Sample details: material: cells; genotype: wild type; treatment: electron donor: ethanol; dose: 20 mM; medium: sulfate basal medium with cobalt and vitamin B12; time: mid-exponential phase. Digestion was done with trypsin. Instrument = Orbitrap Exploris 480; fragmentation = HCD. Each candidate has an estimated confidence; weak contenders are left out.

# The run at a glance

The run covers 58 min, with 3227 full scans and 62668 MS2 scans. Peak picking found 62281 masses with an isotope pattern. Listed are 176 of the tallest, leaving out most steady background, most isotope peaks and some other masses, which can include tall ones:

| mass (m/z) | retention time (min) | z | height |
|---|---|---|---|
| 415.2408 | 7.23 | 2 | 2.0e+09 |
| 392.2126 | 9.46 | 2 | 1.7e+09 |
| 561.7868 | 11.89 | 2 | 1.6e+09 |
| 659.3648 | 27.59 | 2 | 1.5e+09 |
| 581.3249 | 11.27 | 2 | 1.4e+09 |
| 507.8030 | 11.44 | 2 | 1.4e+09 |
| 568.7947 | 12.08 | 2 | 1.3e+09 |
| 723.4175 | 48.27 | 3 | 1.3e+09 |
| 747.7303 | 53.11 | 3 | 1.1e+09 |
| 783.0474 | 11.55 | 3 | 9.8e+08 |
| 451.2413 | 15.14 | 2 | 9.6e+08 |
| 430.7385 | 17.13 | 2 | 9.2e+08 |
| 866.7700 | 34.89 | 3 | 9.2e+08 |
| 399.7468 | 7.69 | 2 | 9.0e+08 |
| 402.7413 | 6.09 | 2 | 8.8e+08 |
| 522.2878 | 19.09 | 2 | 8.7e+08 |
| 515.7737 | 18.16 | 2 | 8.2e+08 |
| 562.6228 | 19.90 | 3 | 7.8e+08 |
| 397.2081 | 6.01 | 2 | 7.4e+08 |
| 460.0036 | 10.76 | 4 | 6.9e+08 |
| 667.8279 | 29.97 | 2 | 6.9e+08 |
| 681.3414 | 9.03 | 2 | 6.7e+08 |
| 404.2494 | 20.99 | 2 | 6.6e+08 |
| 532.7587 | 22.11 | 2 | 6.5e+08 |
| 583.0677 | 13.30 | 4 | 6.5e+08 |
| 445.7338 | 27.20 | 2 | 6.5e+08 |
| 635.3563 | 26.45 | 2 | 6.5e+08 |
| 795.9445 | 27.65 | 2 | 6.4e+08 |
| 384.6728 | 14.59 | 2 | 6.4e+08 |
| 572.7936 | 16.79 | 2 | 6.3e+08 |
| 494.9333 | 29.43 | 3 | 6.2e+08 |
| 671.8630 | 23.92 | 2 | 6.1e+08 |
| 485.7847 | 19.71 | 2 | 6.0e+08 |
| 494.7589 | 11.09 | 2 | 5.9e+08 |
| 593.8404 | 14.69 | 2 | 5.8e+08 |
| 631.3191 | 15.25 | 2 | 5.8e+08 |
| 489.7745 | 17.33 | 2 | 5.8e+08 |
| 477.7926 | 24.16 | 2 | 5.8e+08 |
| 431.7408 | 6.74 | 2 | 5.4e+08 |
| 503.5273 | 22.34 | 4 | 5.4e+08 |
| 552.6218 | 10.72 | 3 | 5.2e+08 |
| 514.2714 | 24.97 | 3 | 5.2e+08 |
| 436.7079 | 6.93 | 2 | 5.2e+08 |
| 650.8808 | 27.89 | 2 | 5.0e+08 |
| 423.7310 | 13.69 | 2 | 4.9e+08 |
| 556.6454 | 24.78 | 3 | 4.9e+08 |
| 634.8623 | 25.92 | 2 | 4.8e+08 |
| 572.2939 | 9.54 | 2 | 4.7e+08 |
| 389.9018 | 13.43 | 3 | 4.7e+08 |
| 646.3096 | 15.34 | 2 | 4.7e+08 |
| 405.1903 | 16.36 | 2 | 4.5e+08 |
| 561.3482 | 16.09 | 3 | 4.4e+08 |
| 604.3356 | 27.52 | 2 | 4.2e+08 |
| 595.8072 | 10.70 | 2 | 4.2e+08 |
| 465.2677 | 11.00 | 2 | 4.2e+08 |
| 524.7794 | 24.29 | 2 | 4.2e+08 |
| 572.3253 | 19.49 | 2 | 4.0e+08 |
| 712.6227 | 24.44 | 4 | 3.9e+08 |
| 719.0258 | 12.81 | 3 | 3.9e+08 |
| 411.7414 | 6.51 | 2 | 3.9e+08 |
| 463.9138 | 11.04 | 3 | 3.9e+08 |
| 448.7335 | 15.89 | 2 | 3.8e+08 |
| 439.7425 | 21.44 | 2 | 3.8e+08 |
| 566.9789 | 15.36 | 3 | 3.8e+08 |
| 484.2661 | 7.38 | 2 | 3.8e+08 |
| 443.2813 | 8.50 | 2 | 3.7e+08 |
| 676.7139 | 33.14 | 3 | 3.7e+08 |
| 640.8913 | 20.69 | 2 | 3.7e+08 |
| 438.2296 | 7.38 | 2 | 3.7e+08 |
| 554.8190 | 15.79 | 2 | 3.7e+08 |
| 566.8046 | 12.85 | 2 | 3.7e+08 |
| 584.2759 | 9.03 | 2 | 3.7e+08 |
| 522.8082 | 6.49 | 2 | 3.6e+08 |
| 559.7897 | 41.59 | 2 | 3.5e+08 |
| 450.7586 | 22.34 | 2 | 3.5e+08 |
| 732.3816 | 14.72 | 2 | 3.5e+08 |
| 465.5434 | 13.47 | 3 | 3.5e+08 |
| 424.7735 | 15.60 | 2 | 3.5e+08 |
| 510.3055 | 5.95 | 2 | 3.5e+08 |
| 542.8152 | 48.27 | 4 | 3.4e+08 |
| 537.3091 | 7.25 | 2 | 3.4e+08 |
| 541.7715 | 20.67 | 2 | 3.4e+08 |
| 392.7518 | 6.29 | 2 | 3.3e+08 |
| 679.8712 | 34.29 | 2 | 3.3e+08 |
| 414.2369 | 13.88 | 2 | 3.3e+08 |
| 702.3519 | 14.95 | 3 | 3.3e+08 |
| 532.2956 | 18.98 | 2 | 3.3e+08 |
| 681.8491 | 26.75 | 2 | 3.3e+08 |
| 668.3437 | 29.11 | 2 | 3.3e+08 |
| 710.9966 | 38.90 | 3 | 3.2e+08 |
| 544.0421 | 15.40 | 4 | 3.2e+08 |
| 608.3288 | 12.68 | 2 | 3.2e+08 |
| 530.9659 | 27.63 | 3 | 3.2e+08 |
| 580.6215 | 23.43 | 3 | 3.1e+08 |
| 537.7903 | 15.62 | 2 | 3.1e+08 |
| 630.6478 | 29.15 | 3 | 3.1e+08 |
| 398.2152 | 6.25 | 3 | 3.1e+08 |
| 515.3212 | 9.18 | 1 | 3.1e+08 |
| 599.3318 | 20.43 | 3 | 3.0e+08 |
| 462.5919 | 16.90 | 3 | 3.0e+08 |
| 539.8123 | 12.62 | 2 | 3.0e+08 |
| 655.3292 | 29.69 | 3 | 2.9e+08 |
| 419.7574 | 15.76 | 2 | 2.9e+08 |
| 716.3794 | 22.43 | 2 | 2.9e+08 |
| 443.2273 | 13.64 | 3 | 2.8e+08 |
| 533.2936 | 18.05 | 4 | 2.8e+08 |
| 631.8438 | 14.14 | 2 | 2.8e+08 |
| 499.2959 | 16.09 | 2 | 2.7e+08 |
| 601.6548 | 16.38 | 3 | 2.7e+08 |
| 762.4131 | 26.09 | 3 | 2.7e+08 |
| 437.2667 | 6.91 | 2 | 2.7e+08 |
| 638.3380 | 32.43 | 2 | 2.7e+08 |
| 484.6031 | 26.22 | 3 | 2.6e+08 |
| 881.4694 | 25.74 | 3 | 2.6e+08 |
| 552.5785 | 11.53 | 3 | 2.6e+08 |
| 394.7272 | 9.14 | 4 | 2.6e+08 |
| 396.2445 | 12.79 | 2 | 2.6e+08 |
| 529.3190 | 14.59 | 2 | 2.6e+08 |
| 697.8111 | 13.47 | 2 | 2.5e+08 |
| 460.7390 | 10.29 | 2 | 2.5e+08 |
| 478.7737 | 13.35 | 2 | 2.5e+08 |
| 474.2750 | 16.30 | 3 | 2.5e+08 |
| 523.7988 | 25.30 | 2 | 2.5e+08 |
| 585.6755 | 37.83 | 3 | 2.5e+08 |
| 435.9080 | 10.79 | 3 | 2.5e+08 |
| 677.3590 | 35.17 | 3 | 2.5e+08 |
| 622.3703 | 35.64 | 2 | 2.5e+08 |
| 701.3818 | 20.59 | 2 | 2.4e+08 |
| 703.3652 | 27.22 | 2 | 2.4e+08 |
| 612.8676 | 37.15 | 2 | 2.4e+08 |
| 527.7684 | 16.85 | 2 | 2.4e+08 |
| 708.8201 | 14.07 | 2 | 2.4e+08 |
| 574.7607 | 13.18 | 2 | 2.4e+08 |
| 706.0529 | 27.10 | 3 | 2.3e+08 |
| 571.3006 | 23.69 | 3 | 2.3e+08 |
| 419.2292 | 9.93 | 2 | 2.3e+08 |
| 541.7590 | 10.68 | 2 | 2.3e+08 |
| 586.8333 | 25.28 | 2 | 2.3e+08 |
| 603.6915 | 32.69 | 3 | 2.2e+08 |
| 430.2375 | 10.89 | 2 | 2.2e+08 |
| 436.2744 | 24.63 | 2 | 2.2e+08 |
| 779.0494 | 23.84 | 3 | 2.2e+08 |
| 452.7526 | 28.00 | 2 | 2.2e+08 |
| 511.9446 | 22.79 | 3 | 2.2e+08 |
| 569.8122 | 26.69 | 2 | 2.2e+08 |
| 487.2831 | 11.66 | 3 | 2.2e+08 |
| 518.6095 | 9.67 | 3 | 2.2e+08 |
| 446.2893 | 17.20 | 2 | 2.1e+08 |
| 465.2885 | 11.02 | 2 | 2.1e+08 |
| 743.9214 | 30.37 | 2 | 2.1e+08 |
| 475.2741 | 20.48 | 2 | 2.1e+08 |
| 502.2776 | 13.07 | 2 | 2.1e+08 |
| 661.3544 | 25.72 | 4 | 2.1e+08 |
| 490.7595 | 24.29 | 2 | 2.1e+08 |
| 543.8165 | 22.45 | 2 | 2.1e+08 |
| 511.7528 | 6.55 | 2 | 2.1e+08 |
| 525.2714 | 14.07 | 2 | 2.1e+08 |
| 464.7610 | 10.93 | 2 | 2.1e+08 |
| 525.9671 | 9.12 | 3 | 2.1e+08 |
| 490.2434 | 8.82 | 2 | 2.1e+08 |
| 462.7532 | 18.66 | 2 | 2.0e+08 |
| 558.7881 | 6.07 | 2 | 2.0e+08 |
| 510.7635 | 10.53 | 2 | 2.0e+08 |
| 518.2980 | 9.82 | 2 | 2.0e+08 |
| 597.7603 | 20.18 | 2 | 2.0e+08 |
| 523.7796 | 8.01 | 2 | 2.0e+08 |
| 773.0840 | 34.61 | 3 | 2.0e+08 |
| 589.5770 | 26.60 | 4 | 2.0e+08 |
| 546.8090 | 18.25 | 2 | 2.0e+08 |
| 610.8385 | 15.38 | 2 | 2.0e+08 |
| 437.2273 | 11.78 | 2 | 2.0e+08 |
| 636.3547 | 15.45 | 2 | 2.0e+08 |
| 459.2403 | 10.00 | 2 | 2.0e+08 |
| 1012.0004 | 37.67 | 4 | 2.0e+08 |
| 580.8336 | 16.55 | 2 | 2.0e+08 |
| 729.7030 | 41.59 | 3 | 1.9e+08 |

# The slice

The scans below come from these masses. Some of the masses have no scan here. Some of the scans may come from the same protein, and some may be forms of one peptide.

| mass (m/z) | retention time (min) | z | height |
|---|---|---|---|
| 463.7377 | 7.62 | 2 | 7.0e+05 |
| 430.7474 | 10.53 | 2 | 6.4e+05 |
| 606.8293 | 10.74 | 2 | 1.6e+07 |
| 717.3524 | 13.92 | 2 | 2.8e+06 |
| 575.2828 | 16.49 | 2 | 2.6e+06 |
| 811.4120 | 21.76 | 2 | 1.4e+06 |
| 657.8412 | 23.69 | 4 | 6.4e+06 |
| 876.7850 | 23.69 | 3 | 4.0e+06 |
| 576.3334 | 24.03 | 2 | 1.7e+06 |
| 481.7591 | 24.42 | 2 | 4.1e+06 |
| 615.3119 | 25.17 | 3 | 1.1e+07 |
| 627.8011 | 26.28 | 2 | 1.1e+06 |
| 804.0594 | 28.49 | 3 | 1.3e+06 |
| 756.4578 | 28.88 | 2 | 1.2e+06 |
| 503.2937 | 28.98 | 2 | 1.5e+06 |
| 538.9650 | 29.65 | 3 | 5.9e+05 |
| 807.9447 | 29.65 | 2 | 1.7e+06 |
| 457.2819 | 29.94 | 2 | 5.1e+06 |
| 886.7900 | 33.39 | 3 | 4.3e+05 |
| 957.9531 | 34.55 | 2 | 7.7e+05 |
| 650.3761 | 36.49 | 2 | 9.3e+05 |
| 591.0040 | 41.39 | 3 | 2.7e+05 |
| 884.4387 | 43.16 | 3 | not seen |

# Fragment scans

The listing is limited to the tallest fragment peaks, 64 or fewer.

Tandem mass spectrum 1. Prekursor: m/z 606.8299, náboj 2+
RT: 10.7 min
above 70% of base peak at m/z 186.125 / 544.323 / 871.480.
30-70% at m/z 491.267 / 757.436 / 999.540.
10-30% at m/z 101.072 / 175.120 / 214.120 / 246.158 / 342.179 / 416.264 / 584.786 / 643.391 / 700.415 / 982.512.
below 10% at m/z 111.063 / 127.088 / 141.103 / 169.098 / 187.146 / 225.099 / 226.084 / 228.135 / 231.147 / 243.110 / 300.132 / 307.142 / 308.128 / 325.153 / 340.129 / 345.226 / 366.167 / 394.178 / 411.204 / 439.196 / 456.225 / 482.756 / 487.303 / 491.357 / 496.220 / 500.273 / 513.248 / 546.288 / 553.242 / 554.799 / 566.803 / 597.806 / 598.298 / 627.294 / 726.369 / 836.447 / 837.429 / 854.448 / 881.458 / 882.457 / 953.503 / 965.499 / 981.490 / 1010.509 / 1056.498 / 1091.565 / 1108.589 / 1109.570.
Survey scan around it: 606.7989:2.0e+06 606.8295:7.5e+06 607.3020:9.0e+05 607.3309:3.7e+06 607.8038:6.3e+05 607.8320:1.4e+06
Annotation:
| m/z | ion |
|---|---|
| 175.120 | y1+ +R |
| 246.158 | y2+ +A |
| 345.226 | y3+ +V |
| 416.264 | y4+ +A |
| 487.303 | y5+ +A |
| 544.323 | y6+ +G |
| 643.391 | y7+ +V |
| 700.415 | y8+ +G |
| 757.436 | y9+ +G |
| 871.480 | y10+ +N |
| 999.540 | y11+ +Q |
| 500.273 | y11++ |
| 214.120 | b2+ +NV |
| 342.179 | b3+ +Q |
| 456.225 | b4+ +N |
| 513.248 | b5+ +G |
| 854.448 | y10-NH3+ |
| 982.512 | y11-NH3+ |
| 325.153 | b3-NH3+ |
| 439.196 | b4-NH3+ |
| 496.220 | b5-NH3+ |
| 553.242 | b6-NH3+ |
| 186.125 | a2+ |
| 228.135 | int. VQ |
| 243.110 | int. QN |
| 300.132 | int. QNG |
| 101.072 | imm. Q |
Top hit: NVQNGGVGAAVAR (almost certain, 99%)
Source protein: Glycosyltransferase family 2 protein (C3Y92_20005, A0A4P6HQZ3, Solidesulfovibrio carbinolicus)

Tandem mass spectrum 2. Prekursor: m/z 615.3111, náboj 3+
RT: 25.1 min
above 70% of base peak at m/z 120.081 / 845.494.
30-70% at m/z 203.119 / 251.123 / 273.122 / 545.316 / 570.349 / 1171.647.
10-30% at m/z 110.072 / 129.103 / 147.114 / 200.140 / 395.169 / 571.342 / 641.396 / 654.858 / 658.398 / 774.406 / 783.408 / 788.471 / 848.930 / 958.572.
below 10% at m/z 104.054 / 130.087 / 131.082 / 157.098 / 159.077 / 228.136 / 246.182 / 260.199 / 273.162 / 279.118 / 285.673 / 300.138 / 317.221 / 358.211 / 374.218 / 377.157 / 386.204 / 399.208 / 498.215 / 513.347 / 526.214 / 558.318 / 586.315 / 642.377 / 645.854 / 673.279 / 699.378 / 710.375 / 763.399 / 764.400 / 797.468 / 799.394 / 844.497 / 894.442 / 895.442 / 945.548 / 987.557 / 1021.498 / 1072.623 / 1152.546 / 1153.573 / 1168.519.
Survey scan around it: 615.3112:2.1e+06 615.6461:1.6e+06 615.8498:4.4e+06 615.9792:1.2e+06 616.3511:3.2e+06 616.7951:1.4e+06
Annotation:
| m/z | ion |
|---|---|
| 147.114 | y1+ +K |
| 246.182 | y2+ +V |
| 317.221 | y3+ +A |
| 545.316 | y5+ +PM |
| 273.162 | y5++ |
| 658.398 | y6+ +L |
| 844.497 | y8+ +SV |
| 945.548 | y9+ +T |
| 1171.647 | y11+ +PE |
| 654.858 | y12++ +H |
| 783.408 | y14++ +EQ |
| 848.930 | y15++ +M |
| 279.118 | b2+ +FM |
| 673.279 | b5+ +EQH |
| 129.103 | y1-H2O+ |
| 130.087 | y1-NH3+ |
| 645.854 | y12-H2O++ |
| 710.375 | y13-NH3++ |
| 774.406 | y14-H2O++ |
| 377.157 | b6-NH3++ |
| 1168.519 | b10-H2O+ |
| 251.123 | a2+ |
| 300.138 | int. PMA |
| 395.169 | int. EQH |
| 399.208 | int. PMAV |
| 526.214 | int. MEQH |
| 104.054 | imm. M |
| 110.072 | imm. H |
| 120.081 | imm. F |
Top hit: FMEQHPETSVLPMAVK (almost certain, 99%)
Source protein: Glycosyltransferase family 2 protein (C3Y92_20005, A0A4P6HQZ3, Solidesulfovibrio carbinolicus)
Another precursor seems to contribute: SANIGFAGPGVIK (2+), giving b2+ 159.077, y2+ 260.199, b3+ 273.122, b4+ 386.204, y8+ 788.471, y9+ 845.494, y10+ 958.572, y11+ 1072.623

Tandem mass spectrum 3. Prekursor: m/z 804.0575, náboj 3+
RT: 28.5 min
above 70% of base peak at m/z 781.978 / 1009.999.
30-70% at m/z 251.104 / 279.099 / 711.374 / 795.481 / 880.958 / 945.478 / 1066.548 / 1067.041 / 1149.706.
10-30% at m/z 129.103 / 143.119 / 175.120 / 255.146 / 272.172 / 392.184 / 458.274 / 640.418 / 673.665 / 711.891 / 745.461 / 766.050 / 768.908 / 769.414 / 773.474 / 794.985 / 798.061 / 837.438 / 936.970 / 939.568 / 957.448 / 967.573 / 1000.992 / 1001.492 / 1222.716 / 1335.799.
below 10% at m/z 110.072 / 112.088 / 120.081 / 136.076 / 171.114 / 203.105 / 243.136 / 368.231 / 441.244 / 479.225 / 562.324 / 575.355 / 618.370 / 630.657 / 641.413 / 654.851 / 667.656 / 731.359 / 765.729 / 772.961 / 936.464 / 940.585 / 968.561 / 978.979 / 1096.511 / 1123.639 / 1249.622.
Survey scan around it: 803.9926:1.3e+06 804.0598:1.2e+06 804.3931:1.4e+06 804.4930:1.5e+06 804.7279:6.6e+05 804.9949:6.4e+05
Annotation:
| m/z | ion |
|---|---|
| 175.120 | y1+ +R |
| 745.461 | y6+ |
| 654.851 | y10++ |
| 768.908 | y12++ +DI |
| 837.438 | y13++ +H |
| 880.958 | y14++ +S |
| 945.478 | y15++ +E |
| 1009.999 | y16++ +E |
| 673.665 | y16+++ |
| 1066.548 | y17++ +I |
| 279.099 | b2+ +DY |
| 392.184 | b3+ +I |
| 936.464 | y15-H2O++ |
| 936.970 | y15-NH3++ |
| 1000.992 | y16-H2O++ |
| 1001.492 | y16-NH3++ |
| 251.104 | a2+ |
| 798.061 | prec-H2O+++ |
| 243.136 | int. IE |
| 110.072 | imm. H |
| 112.088 | imm. R-NH3 |
| 136.076 | imm. Y |
| 769.414 | y12++ M+1 |
| 1067.041 | y17++ M+1 |
Top hit: DYIEESHDIYERDKSLLER (almost certain, 99%)
Source protein: Thymidylate kinase (tmk, A0A4P6I406, Solidesulfovibrio carbinolicus)

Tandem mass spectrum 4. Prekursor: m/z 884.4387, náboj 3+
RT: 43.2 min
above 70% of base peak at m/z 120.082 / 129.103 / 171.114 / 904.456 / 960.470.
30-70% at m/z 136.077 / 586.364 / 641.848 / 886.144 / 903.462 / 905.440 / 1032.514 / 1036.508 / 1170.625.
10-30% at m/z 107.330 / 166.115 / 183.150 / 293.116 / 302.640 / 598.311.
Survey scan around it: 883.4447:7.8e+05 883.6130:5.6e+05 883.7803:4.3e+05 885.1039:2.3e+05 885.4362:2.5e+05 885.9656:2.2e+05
Annotation: none made
Top hit: no reliable match

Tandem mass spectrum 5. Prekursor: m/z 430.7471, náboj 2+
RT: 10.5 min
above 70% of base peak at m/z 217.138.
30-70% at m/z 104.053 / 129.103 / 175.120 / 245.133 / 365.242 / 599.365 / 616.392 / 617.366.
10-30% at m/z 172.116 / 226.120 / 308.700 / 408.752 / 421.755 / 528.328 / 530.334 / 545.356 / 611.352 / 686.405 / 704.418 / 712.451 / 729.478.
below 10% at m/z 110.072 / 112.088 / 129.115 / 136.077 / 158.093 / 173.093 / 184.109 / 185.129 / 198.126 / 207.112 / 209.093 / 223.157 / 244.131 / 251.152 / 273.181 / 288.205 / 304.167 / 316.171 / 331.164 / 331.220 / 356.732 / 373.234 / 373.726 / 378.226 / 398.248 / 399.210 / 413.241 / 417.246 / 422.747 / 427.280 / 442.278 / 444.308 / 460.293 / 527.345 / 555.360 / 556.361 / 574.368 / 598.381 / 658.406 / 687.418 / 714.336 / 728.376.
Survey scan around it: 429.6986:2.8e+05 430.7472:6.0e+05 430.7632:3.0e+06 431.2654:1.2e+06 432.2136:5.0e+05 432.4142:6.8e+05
Annotation:
| m/z | ion |
|---|---|
| 175.120 | y1+ +R |
| 304.167 | y2+ +E |
| 417.246 | y3+ +L |
| 530.334 | y4+ +L |
| 617.366 | y5+ +S |
| 373.234 | y6++ +K |
| 244.131 | b2+ +DK |
| 331.164 | b3+ +S |
| 158.093 | y1-NH3+ |
| 226.120 | b2-H2O+ |
| 112.088 | imm. R-NH3 |
| 129.115 | imm. R |
Top hit: DKSLLER (highly likely, 95%)
Source protein: Thymidylate kinase (tmk, A0A4P6I406, Solidesulfovibrio carbinolicus)

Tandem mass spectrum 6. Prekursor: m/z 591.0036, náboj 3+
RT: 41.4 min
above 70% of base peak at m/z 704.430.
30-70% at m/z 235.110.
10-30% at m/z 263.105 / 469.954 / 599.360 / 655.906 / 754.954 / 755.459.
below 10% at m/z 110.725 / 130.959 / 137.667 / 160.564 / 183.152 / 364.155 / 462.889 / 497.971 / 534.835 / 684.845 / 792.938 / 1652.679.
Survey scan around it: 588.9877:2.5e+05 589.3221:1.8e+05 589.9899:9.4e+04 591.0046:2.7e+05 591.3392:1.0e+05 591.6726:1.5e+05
Annotation:
| m/z | ion |
|---|---|
| 534.835 | y9++ |
| 599.360 | y10++ +E |
| 655.906 | y11++ +I |
| 704.430 | y12++ +P |
| 469.954 | y12+++ |
| 754.954 | y13++ +T |
| 263.105 | b2+ +DF |
| 364.155 | b3+ +T |
| 235.110 | a2+ |
| 755.459 | y13++ M+1 |
Top hit: DFTPIEQAIINRVVR (highly likely, 90%)
Source protein: Flagellar motor switch protein FliM (fliM, A0A4P6HLW0, Solidesulfovibrio carbinolicus)

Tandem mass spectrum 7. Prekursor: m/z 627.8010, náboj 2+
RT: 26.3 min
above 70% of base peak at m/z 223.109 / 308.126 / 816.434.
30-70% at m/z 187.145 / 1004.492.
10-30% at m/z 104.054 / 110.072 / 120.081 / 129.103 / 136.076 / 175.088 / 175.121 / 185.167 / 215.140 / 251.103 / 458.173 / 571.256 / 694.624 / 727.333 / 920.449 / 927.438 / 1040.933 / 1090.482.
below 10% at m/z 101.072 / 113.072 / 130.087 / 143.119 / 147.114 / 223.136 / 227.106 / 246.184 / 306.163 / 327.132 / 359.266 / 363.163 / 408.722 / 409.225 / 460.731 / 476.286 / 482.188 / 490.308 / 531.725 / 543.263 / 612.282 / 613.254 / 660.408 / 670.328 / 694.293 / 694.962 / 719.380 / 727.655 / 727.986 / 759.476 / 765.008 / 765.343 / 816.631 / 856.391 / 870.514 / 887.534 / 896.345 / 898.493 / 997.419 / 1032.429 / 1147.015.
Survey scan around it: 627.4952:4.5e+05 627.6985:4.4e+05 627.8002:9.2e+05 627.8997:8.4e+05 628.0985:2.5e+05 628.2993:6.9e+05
Annotation:
| m/z | ion |
|---|---|
| 147.114 | y1+ +K |
| 246.184 | y2+ +V |
| 359.266 | y3+ +L |
| 490.308 | y4+ +M |
| 719.380 | y6+ +ND |
| 816.434 | y7+ +P |
| 408.722 | y7++ |
| 1004.492 | y9+ +GM |
| 251.103 | b2+ +SY |
| 308.126 | b3+ +G |
| 896.345 | b8+ |
| 129.103 | y1-H2O+ |
| 130.087 | y1-NH3+ |
| 1090.482 | b10-H2O+ |
| 223.109 | a2+ |
| 327.132 | int. PND |
| 458.173 | int. MPND |
| 571.256 | int. PNDML |
| 670.328 | int. PNDMLV |
| 104.054 | imm. M |
| 136.076 | imm. Y |
| 409.225 | y7++ M+1 |
Top hit: SYGMPNDMLVK (almost certain, 99%)
Source protein: Glycosyltransferase family 2 protein (C3Y92_20005, A0A4P6HQZ3, Solidesulfovibrio carbinolicus)
Another precursor seems to contribute: HDGDTGSPEVQVALLTSR (3+), giving y1+ 175.121, y4+ 476.286, y6+ 660.408, y7+ 759.476, y8+ 887.534

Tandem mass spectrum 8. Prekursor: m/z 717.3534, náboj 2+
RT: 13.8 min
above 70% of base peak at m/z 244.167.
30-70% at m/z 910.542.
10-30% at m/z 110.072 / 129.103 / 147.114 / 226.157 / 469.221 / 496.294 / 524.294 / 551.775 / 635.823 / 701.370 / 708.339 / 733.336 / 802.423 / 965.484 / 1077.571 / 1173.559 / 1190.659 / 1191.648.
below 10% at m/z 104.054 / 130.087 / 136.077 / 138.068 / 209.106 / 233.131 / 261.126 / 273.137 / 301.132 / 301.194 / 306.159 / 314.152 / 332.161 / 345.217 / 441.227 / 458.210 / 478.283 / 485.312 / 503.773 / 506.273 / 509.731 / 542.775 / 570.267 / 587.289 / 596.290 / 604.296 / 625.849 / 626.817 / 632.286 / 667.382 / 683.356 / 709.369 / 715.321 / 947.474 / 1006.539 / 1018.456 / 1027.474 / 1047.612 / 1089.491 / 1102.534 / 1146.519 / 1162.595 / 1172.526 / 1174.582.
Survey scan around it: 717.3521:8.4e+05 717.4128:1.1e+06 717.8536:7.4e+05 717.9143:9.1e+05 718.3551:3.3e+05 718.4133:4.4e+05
Annotation:
| m/z | ion |
|---|---|
| 147.114 | y1+ +K |
| 244.167 | y2+ +P |
| 345.217 | y3+ +T |
| 701.370 | y7+ |
| 802.423 | y8+ +T |
| 965.484 | y9+ +Y |
| 1102.534 | y10+ +H |
| 551.775 | y10++ |
| 587.289 | y11++ +A |
| 635.823 | y12++ +P |
| 261.126 | b2+ +YP |
| 332.161 | b3+ +A |
| 469.221 | b4+ +H |
| 632.286 | b5+ +Y |
| 733.336 | b6+ +T |
| 1018.456 | b9+ +PGM |
| 509.731 | b9++ |
| 1089.491 | b10+ +A |
| 129.103 | y1-H2O+ |
| 130.087 | y1-NH3+ |
| 226.157 | y2-H2O+ |
| 683.356 | y7-H2O+ |
| 947.474 | y9-H2O+ |
| 542.775 | y10-H2O++ |
| 626.817 | y12-H2O++ |
| 314.152 | b3-H2O+ |
| 715.321 | b6-H2O+ |
| 1172.526 | b11-H2O+ |
| 233.131 | a2+ |
| 441.227 | a4+ |
| 604.296 | a5+ |
| 708.339 | prec-H2O++ |
| 209.106 | int. AH |
| 273.137 | int. HY-CO |
| 301.132 | int. HY |
| 306.159 | int. PAH |
| 458.210 | int. PGMAT |
| 104.054 | imm. M |
| 110.072 | imm. H |
| 136.077 | imm. Y |
Top hit: YPAHYTPGMATPK (almost certain, 99%)
Source protein: Flagellar assembly factor FliW (fliW, A0A4P6HIB4, Solidesulfovibrio carbinolicus)

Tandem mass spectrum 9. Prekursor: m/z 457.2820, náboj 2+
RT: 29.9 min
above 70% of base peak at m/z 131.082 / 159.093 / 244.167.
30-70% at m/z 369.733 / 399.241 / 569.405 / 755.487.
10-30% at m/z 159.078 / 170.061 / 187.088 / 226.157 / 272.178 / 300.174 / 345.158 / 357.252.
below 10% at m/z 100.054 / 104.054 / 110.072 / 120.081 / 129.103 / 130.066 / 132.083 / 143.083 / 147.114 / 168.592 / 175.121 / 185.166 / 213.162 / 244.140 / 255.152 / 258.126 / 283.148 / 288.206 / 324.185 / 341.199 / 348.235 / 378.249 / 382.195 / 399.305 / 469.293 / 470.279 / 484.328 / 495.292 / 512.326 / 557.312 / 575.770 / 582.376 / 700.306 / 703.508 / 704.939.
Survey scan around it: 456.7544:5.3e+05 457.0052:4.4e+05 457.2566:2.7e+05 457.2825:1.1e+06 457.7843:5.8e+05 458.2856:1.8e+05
Annotation:
| m/z | ion |
|---|---|
| 147.114 | y1+ +K |
| 244.167 | y2+ +P |
| 357.252 | y3+ +I |
| 569.405 | y5+ +LV |
| 755.487 | y6+ +W |
| 378.249 | y6++ |
| 159.078 | b2+ +SA |
| 345.158 | b3+ +W |
| 557.312 | b5+ +LV |
| 129.103 | y1-H2O+ |
| 226.157 | y2-H2O+ |
| 369.733 | y6-NH3++ |
| 131.082 | a2+ |
| 185.166 | int. LV-CO |
| 213.162 | int. LV |
| 258.126 | int. AW |
| 272.178 | int. WL-CO |
| 300.174 | int. WL |
| 399.241 | int. WLV |
| 470.279 | int. AWLV |
| 512.326 | int. WLVI |
| 159.093 | imm. W |
Top hit: SAWLVIPK (almost certain, 98%)
Source protein: Glycosyltransferase family 2 protein (C3Y92_20005, A0A4P6HQZ3, Solidesulfovibrio carbinolicus)

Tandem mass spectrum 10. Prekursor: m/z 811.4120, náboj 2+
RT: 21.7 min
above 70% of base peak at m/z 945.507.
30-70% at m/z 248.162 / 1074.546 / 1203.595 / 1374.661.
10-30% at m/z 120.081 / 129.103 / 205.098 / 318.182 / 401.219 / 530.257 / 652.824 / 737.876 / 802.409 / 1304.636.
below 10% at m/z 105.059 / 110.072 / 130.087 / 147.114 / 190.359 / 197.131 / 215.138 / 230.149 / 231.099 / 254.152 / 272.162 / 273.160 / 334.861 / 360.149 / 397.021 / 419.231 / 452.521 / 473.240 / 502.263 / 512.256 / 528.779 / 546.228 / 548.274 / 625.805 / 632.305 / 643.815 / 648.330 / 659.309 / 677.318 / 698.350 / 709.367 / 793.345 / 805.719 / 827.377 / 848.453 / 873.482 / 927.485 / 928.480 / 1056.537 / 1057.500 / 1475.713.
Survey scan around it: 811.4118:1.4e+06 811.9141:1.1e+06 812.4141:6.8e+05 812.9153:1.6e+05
Annotation:
| m/z | ion |
|---|---|
| 147.114 | y1+ +K |
| 248.162 | y2+ +T |
| 648.330 | y5+ +RED |
| 848.453 | y7+ +SL |
| 945.507 | y8+ +P |
| 1074.546 | y9+ +E |
| 1203.595 | y10+ +E |
| 1304.636 | y11+ +T |
| 652.824 | y11++ |
| 709.367 | y12++ +L |
| 737.876 | y13++ +G |
| 205.098 | b2+ +FG |
| 318.182 | b3+ +L |
| 419.231 | b4+ +T |
| 548.274 | b5+ +E |
| 677.318 | b6+ +E |
| 1374.661 | b12+ |
| 1475.713 | b13+ +T |
| 129.103 | y1-H2O+ |
| 130.087 | y1-NH3+ |
| 230.149 | y2-H2O+ |
| 927.485 | y8-H2O+ |
| 928.480 | y8-NH3+ |
| 1056.537 | y9-H2O+ |
| 643.815 | y11-H2O++ |
| 401.219 | b4-H2O+ |
| 530.257 | b5-H2O+ |
| 659.309 | b6-H2O+ |
| 802.409 | prec-H2O++ |
| 197.131 | int. LT-H2O |
| 215.138 | int. LT |
| 231.099 | int. TE |
| 254.152 | int. GLT-H2O |
| 272.162 | int. GLT |
| 698.350 | int. PSLRED |
| 120.081 | imm. F |
Top hit: FGLTEEPSLREDTK (almost certain, 99%)
Source protein: Flagellar assembly protein T C-terminal domain-containing protein (C3Y92_02575, A0A4P6HGC6, Solidesulfovibrio carbinolicus)

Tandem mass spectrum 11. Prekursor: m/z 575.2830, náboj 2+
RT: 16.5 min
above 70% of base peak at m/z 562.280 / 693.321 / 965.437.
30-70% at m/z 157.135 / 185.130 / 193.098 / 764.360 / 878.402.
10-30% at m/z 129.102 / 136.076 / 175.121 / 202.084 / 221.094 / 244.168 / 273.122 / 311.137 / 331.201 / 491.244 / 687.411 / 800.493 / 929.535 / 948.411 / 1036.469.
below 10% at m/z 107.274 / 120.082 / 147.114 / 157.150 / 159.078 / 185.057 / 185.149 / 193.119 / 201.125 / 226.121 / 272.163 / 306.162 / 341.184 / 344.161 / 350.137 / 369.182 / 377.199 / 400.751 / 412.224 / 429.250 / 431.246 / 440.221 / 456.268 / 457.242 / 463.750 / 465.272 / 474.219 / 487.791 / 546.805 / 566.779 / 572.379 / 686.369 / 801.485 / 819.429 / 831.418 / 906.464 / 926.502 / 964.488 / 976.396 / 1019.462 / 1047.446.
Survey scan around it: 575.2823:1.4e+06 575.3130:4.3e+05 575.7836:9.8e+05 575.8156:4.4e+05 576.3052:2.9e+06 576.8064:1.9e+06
Annotation:
| m/z | ion |
|---|---|
| 175.121 | y1+ +R |
| 306.162 | y2+ +M |
| 377.199 | y3+ +A |
| 491.244 | y4+ +N |
| 562.280 | y5+ +A |
| 693.321 | y6+ +M |
| 764.360 | y7+ +A |
| 878.402 | y8+ +N |
| 965.437 | y9+ +S |
| 1036.469 | y10+ +A |
| 185.130 | b2+ +LA |
| 272.163 | b3+ +S |
| 457.242 | b5+ +NA |
| 474.219 | y4-NH3+ |
| 948.411 | y9-NH3+ |
| 369.182 | b4-NH3+ |
| 440.221 | b5-NH3+ |
| 157.135 | a2+ |
| 244.168 | a3+ |
| 429.250 | a5+ |
| 159.078 | int. AS |
| 202.084 | int. SN |
| 273.122 | int. ASN |
| 344.161 | int. ASNA |
Top hit: LASNAMANAMR (almost certain, 99%)
Source protein: Flagellar motor switch protein FliM (fliM, A0A4P6HLW0, Solidesulfovibrio carbinolicus)
Another precursor seems to contribute: GYELDKISPK (2+), giving y1+ 147.114, b2+ 221.094, y3+ 331.201, b3+ 350.137, y5+ 572.379, y6+ 687.411, y7+ 800.493, b7+ 819.429, b8+ 906.464, y8+ 929.535

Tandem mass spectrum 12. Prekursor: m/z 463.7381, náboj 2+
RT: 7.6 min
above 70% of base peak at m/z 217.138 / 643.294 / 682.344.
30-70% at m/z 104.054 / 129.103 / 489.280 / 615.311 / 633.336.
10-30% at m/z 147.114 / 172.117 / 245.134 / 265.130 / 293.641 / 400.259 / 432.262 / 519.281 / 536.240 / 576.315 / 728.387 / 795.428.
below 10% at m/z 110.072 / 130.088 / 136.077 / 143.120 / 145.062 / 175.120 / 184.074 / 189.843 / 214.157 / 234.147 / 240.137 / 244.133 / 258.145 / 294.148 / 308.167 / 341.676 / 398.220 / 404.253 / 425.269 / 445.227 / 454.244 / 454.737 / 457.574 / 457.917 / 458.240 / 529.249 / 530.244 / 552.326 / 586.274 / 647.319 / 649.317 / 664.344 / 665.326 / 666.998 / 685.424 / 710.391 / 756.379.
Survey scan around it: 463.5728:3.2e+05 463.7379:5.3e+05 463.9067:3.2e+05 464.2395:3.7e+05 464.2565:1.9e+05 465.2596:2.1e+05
Annotation:
| m/z | ion |
|---|---|
| 147.114 | y1+ +K |
| 404.253 | y3+ +KE |
| 519.281 | y4+ +D |
| 682.344 | y5+ +Y |
| 341.676 | y5++ |
| 795.428 | y6+ +I |
| 398.220 | y6++ |
| 245.134 | b2+ +MI |
| 129.103 | y1-H2O+ |
| 130.088 | y1-NH3+ |
| 258.145 | y2-H2O+ |
| 217.138 | a2+ |
| 454.737 | prec-H2O++ |
| 536.240 | int. YDKE |
| 104.054 | imm. M |
| 136.077 | imm. Y |
Top hit: MIYDKEK (highly likely, 90%)
Source protein: Flagellar assembly protein T C-terminal domain-containing protein (C3Y92_02575, A0A4P6HGC6, Solidesulfovibrio carbinolicus)

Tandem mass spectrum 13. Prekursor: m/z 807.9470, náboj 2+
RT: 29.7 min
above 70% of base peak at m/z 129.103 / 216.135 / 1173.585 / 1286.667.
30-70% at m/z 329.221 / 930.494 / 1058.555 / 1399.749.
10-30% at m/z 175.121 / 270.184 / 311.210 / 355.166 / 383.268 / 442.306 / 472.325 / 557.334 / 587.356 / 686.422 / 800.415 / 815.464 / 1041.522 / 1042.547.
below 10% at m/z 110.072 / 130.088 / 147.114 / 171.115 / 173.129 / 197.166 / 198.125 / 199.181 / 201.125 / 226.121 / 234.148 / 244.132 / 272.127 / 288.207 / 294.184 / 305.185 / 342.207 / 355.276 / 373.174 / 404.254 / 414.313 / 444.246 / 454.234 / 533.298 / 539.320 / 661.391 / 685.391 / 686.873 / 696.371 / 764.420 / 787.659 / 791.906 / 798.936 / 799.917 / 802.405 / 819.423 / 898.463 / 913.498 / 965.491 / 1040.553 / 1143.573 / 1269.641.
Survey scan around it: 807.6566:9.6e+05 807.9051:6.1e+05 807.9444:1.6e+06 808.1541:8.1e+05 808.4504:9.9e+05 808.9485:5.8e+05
Annotation:
| m/z | ion |
|---|---|
| 175.121 | y1+ +R |
| 288.207 | y2+ +L |
| 472.325 | y4+ +AL |
| 587.356 | y5+ +D |
| 686.422 | y6+ +V |
| 815.464 | y7+ +E |
| 930.494 | y8+ +D |
| 1058.555 | y9+ +Q |
| 1173.585 | y10+ +D |
| 1286.667 | y11+ +L |
| 1399.749 | y12+ +I |
| 764.420 | y13++ +K |
| 216.135 | b2+ +SK |
| 329.221 | b3+ +I |
| 442.306 | b4+ +L |
| 557.334 | b5+ +D |
| 685.391 | b6+ +Q |
| 800.415 | b7+ +D |
| 1143.573 | b10+ +EVD |
| 1040.553 | y9-H2O+ |
| 1041.522 | y9-NH3+ |
| 1269.641 | y11-NH3+ |
| 198.125 | b2-H2O+ |
| 311.210 | b3-H2O+ |
| 539.320 | b5-H2O+ |
| 414.313 | a4+ |
| 798.936 | prec-H2O++ |
| 342.207 | int. ILD |
| 355.276 | int. KIL |
Top hit: SKILDQDEVDALLR (almost certain, 99%)
Source protein: Flagellar motor switch protein FliM (fliM, A0A4P6HLW0, Solidesulfovibrio carbinolicus)

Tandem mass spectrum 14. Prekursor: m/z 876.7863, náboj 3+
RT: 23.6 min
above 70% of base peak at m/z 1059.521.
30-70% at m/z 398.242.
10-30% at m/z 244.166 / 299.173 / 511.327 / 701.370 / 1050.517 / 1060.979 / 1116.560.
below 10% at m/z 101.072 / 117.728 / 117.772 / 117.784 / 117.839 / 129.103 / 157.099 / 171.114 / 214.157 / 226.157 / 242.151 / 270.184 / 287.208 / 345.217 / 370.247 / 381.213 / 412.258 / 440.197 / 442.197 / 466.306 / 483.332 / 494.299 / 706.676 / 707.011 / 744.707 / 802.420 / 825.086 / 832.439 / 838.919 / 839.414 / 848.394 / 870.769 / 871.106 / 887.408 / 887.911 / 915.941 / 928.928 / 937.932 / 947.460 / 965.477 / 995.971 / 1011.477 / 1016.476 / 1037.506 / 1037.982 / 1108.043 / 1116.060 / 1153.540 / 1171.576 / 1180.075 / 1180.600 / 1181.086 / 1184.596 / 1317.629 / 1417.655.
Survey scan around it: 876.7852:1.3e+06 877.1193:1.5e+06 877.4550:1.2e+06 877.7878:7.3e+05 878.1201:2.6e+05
Relative to scan 8, this peptide measures about 1194.64 Da heavier. Shared peaks include that scan's y2+, y3+, y7+, y8+ and y9+.
Annotation:
| m/z | ion |
|---|---|
| 244.166 | y2+ +PK |
| 345.217 | y3+ +T |
| 701.370 | y7+ |
| 802.420 | y8+ +T |
| 965.477 | y9+ +Y |
| 838.919 | y15++ |
| 1059.521 | y19++ |
| 1116.060 | y20++ +I |
| 1180.075 | y21++ +Q |
| 157.099 | b2+ +VG |
| 270.184 | b3+ +L |
| 398.242 | b4+ +Q |
| 511.327 | b5+ +I |
| 832.439 | b15++ |
| 226.157 | y2-H2O+ |
| 947.460 | y9-H2O+ |
| 887.911 | y16-NH3++ |
| 1050.517 | y19-H2O++ |
| 1171.576 | y21-NH3++ |
| 381.213 | b4-NH3+ |
| 494.299 | b5-NH3+ |
| 1184.596 | b22-NH3++ |
| 129.103 | a2+ |
| 370.247 | a4+ |
| 483.332 | a5+ |
| 871.106 | prec-NH3+++ |
| 171.114 | int. GL |
| 214.157 | int. LQ-CO |
| 242.151 | int. LQ |
| 299.173 | int. GLQ |
| 412.258 | int. GLQI |
| 442.197 | int. PQTD |
| 101.072 | imm. Q |
| 839.414 | y15++ M+1 |
| 1116.560 | y20++ M+1 |
Top hit: VGLQIPQTDSRYPAHYTPGMATPK (highly likely, 90%)
Source protein: Flagellar assembly factor FliW (fliW, A0A4P6HIB4, Solidesulfovibrio carbinolicus)

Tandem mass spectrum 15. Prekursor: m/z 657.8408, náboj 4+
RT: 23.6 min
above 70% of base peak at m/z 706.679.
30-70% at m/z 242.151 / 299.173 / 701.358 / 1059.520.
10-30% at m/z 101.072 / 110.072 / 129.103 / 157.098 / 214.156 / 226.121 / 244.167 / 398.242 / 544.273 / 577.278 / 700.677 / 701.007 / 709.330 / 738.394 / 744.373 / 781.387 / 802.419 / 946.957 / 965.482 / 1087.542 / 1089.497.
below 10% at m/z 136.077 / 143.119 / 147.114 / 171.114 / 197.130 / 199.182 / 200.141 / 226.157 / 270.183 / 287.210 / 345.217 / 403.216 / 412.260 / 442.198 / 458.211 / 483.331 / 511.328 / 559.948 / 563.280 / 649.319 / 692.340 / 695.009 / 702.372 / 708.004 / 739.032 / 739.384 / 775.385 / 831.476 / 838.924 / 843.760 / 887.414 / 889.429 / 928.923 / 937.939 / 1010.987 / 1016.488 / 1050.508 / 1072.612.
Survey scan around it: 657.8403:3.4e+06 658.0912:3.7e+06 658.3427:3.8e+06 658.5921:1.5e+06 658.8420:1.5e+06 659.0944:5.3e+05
Same neutral mass as scan 14, at another charge and at about the same time. Shared peaks include scan 14's b4+, b5+, y2+, y3+, y8+, y9+, y15++ and y19++.
Annotation:
| m/z | ion |
|---|---|
| 147.114 | y1+ +K |
| 244.167 | y2+ +P |
| 345.217 | y3+ +T |
| 802.419 | y8+ |
| 965.482 | y9+ +Y |
| 838.924 | y15++ |
| 946.957 | y17++ +TD |
| 1010.987 | y18++ +Q |
| 1059.520 | y19++ +P |
| 706.679 | y19+++ |
| 744.373 | y20+++ +I |
| 843.760 | y23+++ +GLQ |
| 157.098 | b2+ +VG |
| 270.183 | b3+ +L |
| 398.242 | b4+ +Q |
| 511.328 | b5+ +I |
| 226.157 | y2-H2O+ |
| 1050.508 | y19-H2O++ |
| 129.103 | a2+ |
| 483.331 | a5+ |
| 143.119 | int. GL-CO |
| 171.114 | int. GL |
| 214.156 | int. LQ-CO |
| 226.121 | int. PQ |
| 242.151 | int. LQ |
| 299.173 | int. GLQ |
| 412.260 | int. GLQI |
| 442.198 | int. PQTD |
| 458.211 | int. PGMAT |
| 101.072 | imm. Q |
| 110.072 | imm. H |
| 136.077 | imm. Y |
Top hit: VGLQIPQTDSRYPAHYTPGMATPK (almost certain, 99%)
Source protein: Flagellar assembly factor FliW (fliW, A0A4P6HIB4, Solidesulfovibrio carbinolicus)

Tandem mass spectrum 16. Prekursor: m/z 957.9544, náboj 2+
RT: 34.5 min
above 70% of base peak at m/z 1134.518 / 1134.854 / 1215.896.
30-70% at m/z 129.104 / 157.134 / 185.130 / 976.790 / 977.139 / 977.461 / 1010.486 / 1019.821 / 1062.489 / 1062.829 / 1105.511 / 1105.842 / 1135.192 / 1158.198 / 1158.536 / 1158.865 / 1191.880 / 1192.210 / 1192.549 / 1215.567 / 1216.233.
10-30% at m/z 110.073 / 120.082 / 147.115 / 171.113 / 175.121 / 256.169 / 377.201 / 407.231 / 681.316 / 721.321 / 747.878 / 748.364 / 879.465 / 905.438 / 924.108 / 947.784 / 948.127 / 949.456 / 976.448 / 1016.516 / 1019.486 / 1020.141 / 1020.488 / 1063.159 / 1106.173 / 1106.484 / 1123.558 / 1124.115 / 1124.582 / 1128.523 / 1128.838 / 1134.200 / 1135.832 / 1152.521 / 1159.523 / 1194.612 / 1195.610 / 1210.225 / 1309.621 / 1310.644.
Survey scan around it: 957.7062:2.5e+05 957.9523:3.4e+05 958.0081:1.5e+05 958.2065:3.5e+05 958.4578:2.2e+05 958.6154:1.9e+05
Annotation: none made
Top hit: unknown

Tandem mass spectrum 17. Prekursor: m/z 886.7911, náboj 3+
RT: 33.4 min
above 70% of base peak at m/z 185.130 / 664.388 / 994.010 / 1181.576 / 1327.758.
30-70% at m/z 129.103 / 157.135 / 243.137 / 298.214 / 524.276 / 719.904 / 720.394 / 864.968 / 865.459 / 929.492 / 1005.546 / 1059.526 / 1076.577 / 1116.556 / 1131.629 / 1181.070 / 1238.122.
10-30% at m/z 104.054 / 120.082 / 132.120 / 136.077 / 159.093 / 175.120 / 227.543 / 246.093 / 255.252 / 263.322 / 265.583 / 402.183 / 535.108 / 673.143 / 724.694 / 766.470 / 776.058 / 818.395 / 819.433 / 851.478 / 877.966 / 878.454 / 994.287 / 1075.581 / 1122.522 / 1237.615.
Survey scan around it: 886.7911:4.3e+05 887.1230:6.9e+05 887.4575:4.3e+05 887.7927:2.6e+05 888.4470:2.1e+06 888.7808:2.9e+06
Annotation:
| m/z | ion |
|---|---|
| 175.120 | y1+ +R |
| 766.470 | y6+ |
| 1131.629 | y9+ +HEV |
| 1327.758 | y11+ +PV |
| 664.388 | y11++ |
| 864.968 | y14++ +SWQ |
| 929.492 | y15++ +E |
| 994.010 | y16++ +E |
| 1059.526 | y17++ +M |
| 1116.556 | y18++ +N |
| 1181.070 | y19++ +E |
| 1237.615 | y20++ +L |
| 185.130 | b2+ +IA |
| 298.214 | b3+ +L |
| 719.904 | y12-NH3++ |
| 524.276 | b5-NH3+ |
| 157.135 | a2+ |
| 243.137 | int. LE |
| 246.093 | int. NM |
| 104.054 | imm. M |
| 159.093 | imm. W |
| 1181.576 | y19++ M+1 |
| 1238.122 | y20++ M+1 |
Top hit: IALENMEESWQPVHEVHIELVR (almost certain, 99%)
Source protein: Flagellar motor switch protein FliM (fliM, A0A4P6HLW0, Solidesulfovibrio carbinolicus)

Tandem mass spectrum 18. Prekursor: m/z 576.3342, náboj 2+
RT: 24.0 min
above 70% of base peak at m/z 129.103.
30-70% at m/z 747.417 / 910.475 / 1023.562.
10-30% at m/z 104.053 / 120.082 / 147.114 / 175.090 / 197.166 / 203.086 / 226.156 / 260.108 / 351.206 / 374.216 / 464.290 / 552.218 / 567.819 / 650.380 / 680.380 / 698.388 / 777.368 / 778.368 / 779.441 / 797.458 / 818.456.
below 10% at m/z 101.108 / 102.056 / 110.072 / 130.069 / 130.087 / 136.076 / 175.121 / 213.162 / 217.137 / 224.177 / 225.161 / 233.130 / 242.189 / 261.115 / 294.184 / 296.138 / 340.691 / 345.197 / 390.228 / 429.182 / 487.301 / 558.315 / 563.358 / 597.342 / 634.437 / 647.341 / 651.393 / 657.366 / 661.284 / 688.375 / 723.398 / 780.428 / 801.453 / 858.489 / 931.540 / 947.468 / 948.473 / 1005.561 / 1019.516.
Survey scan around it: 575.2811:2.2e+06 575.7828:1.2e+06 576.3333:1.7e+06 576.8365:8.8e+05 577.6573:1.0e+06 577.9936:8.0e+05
Annotation:
| m/z | ion |
|---|---|
| 147.114 | y1+ +K |
| 294.184 | y2+ +F |
| 351.206 | y3+ +G |
| 464.290 | y4+ +I |
| 563.358 | y5+ +V |
| 779.441 | y7+ +ES |
| 390.228 | y7++ |
| 910.475 | y8+ +M |
| 1023.562 | y9+ +L |
| 242.189 | b2+ +KL |
| 688.375 | b6+ |
| 801.453 | b7+ +I |
| 858.489 | b8+ +G |
| 1005.561 | b9+ +F |
| 129.103 | y1-H2O+ |
| 130.087 | y1-NH3+ |
| 224.177 | b2-H2O+ |
| 225.161 | b2-NH3+ |
| 101.108 | a1+ |
| 567.819 | prec-NH3++ |
| 102.056 | imm. E |
| 104.053 | imm. M |
| 120.082 | imm. F |
Top hit: KLMESVIGFK (almost certain, 99%)
Source protein: Flagellar assembly protein T C-terminal domain-containing protein (C3Y92_02575, A0A4P6HGC6, Solidesulfovibrio carbinolicus)
Another precursor seems to contribute: AGKPATATVLAPYAQLR (3+), giving y1+ 175.121, y4+ 487.301, b7+ 597.342, b8+ 698.388, y6+ 747.417, b9+ 797.458, y7+ 818.456, y8+ 931.540

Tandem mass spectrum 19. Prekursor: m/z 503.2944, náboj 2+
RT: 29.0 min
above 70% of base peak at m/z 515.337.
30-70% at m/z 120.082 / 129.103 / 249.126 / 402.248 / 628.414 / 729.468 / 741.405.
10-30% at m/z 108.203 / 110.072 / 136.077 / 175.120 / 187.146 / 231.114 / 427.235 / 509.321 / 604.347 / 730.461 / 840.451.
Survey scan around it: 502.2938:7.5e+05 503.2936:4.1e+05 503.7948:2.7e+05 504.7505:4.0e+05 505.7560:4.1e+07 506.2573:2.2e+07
Annotation:
| m/z | ion |
|---|---|
| 175.120 | y1+ +R |
| 402.248 | y3+ +QV |
| 515.337 | y4+ +I |
| 628.414 | y5+ +L |
| 729.468 | y6+ +T |
| 249.126 | a2+ |
| 120.082 | imm. F |
Top hit: EFTLIQVR (almost certain, 99%)
Source protein: Flagellar assembly factor FliW (fliW, A0A4P6HIB4, Solidesulfovibrio carbinolicus)

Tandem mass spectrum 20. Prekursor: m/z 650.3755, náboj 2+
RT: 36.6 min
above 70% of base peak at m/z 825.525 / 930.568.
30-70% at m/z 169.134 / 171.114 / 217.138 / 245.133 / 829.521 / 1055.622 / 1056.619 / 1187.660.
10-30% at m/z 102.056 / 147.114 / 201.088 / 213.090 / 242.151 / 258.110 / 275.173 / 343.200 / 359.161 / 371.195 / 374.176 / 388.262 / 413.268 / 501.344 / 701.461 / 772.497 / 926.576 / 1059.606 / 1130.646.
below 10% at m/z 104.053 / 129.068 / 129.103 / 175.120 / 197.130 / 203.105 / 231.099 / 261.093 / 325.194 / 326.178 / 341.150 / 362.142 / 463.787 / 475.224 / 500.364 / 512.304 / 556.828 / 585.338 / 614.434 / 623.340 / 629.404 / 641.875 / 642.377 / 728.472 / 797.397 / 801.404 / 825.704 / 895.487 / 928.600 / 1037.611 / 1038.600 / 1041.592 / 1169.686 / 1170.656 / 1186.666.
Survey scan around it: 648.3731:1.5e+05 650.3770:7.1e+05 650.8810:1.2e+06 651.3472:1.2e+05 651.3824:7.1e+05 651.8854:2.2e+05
Annotation:
| m/z | ion |
|---|---|
| 175.120 | y1+ +R |
| 500.364 | y4+ +LLV |
| 629.404 | y5+ +E |
| 728.472 | y6+ +V |
| 825.525 | y7+ +P |
| 413.268 | y7++ |
| 926.576 | y8+ +T |
| 463.787 | y8++ |
| 1055.622 | y9+ +E |
| 1186.666 | y10+ +M |
| 245.133 | b2+ +LM |
| 374.176 | b3+ +E |
| 475.224 | b4+ +T |
| 1037.611 | y9-H2O+ |
| 1038.600 | y9-NH3+ |
| 217.138 | a2+ |
| 362.142 | int. MET |
| 102.056 | imm. E |
| 104.053 | imm. M |
| 1056.619 | y9+ M+1 |
Top hit: LMETPVELLVR (almost certain, 99%)
Source protein: Flagellar motor switch protein FliM (fliM, A0A4P6HLW0, Solidesulfovibrio carbinolicus)
Another precursor seems to contribute: IGAETGASILLGAK (2+), giving y1+ 147.114, b2+ 171.114, b3+ 242.151, y3+ 275.173, b4+ 371.195, y5+ 501.344, y7+ 701.461, y8+ 772.497, y9+ 829.521, y10+ 930.568, y11+ 1059.606, y12+ 1130.646

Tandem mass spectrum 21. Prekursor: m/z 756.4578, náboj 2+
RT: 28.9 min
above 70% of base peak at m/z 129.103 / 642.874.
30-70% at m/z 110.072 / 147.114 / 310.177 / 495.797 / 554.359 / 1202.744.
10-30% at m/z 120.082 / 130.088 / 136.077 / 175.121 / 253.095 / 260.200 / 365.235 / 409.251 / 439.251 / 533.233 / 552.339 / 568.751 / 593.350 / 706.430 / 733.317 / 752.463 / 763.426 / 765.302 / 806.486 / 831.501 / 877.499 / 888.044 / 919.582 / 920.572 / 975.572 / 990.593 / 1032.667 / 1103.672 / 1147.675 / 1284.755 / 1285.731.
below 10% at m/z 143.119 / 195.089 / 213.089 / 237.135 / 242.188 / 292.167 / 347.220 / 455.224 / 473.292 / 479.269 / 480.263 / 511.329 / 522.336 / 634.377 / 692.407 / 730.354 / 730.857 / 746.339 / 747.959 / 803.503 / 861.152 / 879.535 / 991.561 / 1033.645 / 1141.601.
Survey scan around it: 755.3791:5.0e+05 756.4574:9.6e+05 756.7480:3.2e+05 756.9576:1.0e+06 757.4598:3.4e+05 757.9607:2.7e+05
Annotation:
| m/z | ion |
|---|---|
| 147.114 | y1+ +K |
| 310.177 | y2+ +Y |
| 409.251 | y3+ +V |
| 522.336 | y4+ +L |
| 806.486 | y7+ +GNL |
| 919.582 | y8+ +L |
| 1032.667 | y9+ +I |
| 1147.675 | y10+ +D |
| 1284.755 | y11+ +H |
| 642.874 | y11++ |
| 692.407 | y12++ +V |
| 365.235 | b3+ +KVH |
| 480.263 | b4+ +D |
| 593.350 | b5+ +I |
| 706.430 | b6+ +L |
| 877.499 | b8+ +GN |
| 439.251 | b8++ |
| 990.593 | b9+ +L |
| 495.797 | b9++ |
| 1103.672 | b10+ +L |
| 552.339 | b10++ |
| 1202.744 | b11+ +V |
| 129.103 | y1-H2O+ |
| 130.088 | y1-NH3+ |
| 292.167 | y2-H2O+ |
| 634.377 | y11-NH3++ |
| 347.220 | b3-H2O+ |
| 747.959 | prec-NH3++ |
| 253.095 | int. HD |
| 479.269 | int. HDIL |
| 110.072 | imm. H |
| 136.077 | imm. Y |
Top hit: KVHDILGNLLVYK (almost certain, 99%)
Source protein: Flagellar assembly protein T C-terminal domain-containing protein (C3Y92_02575, A0A4P6HGC6, Solidesulfovibrio carbinolicus)

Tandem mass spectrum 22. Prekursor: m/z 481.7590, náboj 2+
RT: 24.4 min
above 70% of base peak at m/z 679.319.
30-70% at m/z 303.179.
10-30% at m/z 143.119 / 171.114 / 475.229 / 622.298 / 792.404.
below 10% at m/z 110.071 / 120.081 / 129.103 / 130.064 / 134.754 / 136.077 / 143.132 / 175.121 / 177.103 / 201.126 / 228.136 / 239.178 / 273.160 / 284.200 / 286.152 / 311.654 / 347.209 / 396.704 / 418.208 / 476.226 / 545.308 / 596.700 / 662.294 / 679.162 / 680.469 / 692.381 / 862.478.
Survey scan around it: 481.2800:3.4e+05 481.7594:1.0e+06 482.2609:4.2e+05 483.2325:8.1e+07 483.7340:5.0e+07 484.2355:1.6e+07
Annotation:
| m/z | ion |
|---|---|
| 175.121 | y1+ +R |
| 303.179 | y2+ +Q |
| 418.208 | y3+ +D |
| 475.229 | y4+ +G |
| 622.298 | y5+ +F |
| 311.654 | y5++ |
| 679.319 | y6+ +G |
| 792.404 | y7+ +I |
| 396.704 | y7++ |
| 171.114 | b2+ +GL |
| 284.200 | b3+ +I |
| 545.308 | b6+ +GFG |
| 286.152 | y2-NH3+ |
| 662.294 | y6-NH3+ |
| 143.119 | a2+ |
| 120.081 | imm. F |
Top hit: GLIGFGDQR (almost certain, 99%)
Source protein: Flagellar assembly factor FliW (fliW, A0A4P6HIB4, Solidesulfovibrio carbinolicus)

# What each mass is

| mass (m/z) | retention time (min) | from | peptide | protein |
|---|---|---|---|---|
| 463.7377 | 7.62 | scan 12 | MIYDKEK | Flagellar assembly protein T C-terminal domain-containing protein (A0A4P6HGC6) |
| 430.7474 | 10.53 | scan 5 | DKSLLER | tmk |
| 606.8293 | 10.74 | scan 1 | NVQNGGVGAAVAR | Glycosyltransferase family 2 protein (A0A4P6HQZ3) |
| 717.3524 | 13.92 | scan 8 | YPAHYTPGMATPK | fliW |
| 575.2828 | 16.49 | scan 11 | LASNAMANAMR | fliM |
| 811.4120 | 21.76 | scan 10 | FGLTEEPSLREDTK | Flagellar assembly protein T C-terminal domain-containing protein (A0A4P6HGC6) |
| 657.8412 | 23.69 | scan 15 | VGLQIPQTDSRYPAHYTPGMATPK | fliW |
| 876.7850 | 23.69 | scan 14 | VGLQIPQTDSRYPAHYTPGMATPK | fliW |
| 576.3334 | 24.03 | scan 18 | KLMESVIGFK | Flagellar assembly protein T C-terminal domain-containing protein (A0A4P6HGC6) |
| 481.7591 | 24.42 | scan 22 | GLIGFGDQR | fliW |
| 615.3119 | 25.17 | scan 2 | FMEQHPETSVLPMAVK | Glycosyltransferase family 2 protein (A0A4P6HQZ3) |
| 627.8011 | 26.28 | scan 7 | SYGMPNDMLVK | Glycosyltransferase family 2 protein (A0A4P6HQZ3) |
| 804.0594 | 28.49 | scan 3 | DYIEESHDIYERDKSLLER | tmk |
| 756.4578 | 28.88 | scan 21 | KVHDILGNLLVYK | Flagellar assembly protein T C-terminal domain-containing protein (A0A4P6HGC6) |
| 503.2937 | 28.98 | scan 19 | EFTLIQVR | fliW |
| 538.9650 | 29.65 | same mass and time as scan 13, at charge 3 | SKILDQDEVDALLR | fliM |
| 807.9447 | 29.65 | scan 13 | SKILDQDEVDALLR | fliM |
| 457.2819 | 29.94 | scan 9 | SAWLVIPK | Glycosyltransferase family 2 protein (A0A4P6HQZ3) |
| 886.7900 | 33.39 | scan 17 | IALENMEESWQPVHEVHIELVR | fliM |
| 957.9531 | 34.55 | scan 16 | unknown | - |
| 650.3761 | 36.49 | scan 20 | LMETPVELLVR | fliM |
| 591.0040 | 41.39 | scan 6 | DFTPIEQAIINRVVR | fliM |
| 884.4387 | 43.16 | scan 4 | unknown | - |

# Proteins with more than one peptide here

- Scans 1, 2, 7 and 9: 4 peptides of Glycosyltransferase family 2 protein (C3Y92_20005, A0A4P6HQZ3, Solidesulfovibrio carbinolicus). These scans cover residues 52-67, 101-113, 164-171 and 219-229 of its 353 residues.
- Scans 3 and 5: 2 peptides of Thymidylate kinase (tmk, A0A4P6I406, Solidesulfovibrio carbinolicus). These scans cover residues 158-176 of its 224 residues.
- Scans 6, 11, 13, 17 and 20: 5 peptides of Flagellar motor switch protein FliM (fliM, A0A4P6HLW0, Solidesulfovibrio carbinolicus). These scans cover residues 2-15, 64-74, 144-180 and 252-262 of its 326 residues.
- Scans 8, 14, 15, 19 and 22: 4 peptides of Flagellar assembly factor FliW (fliW, A0A4P6HIB4, Solidesulfovibrio carbinolicus). These scans cover residues 29-45 and 127-150 of its 152 residues.
- Scans 10, 12, 18 and 21: 4 peptides of Flagellar assembly protein T C-terminal domain-containing protein (C3Y92_02575, A0A4P6HGC6, Solidesulfovibrio carbinolicus). These scans cover residues 40-49, 56-69, 82-88 and 215-227 of its 275 residues.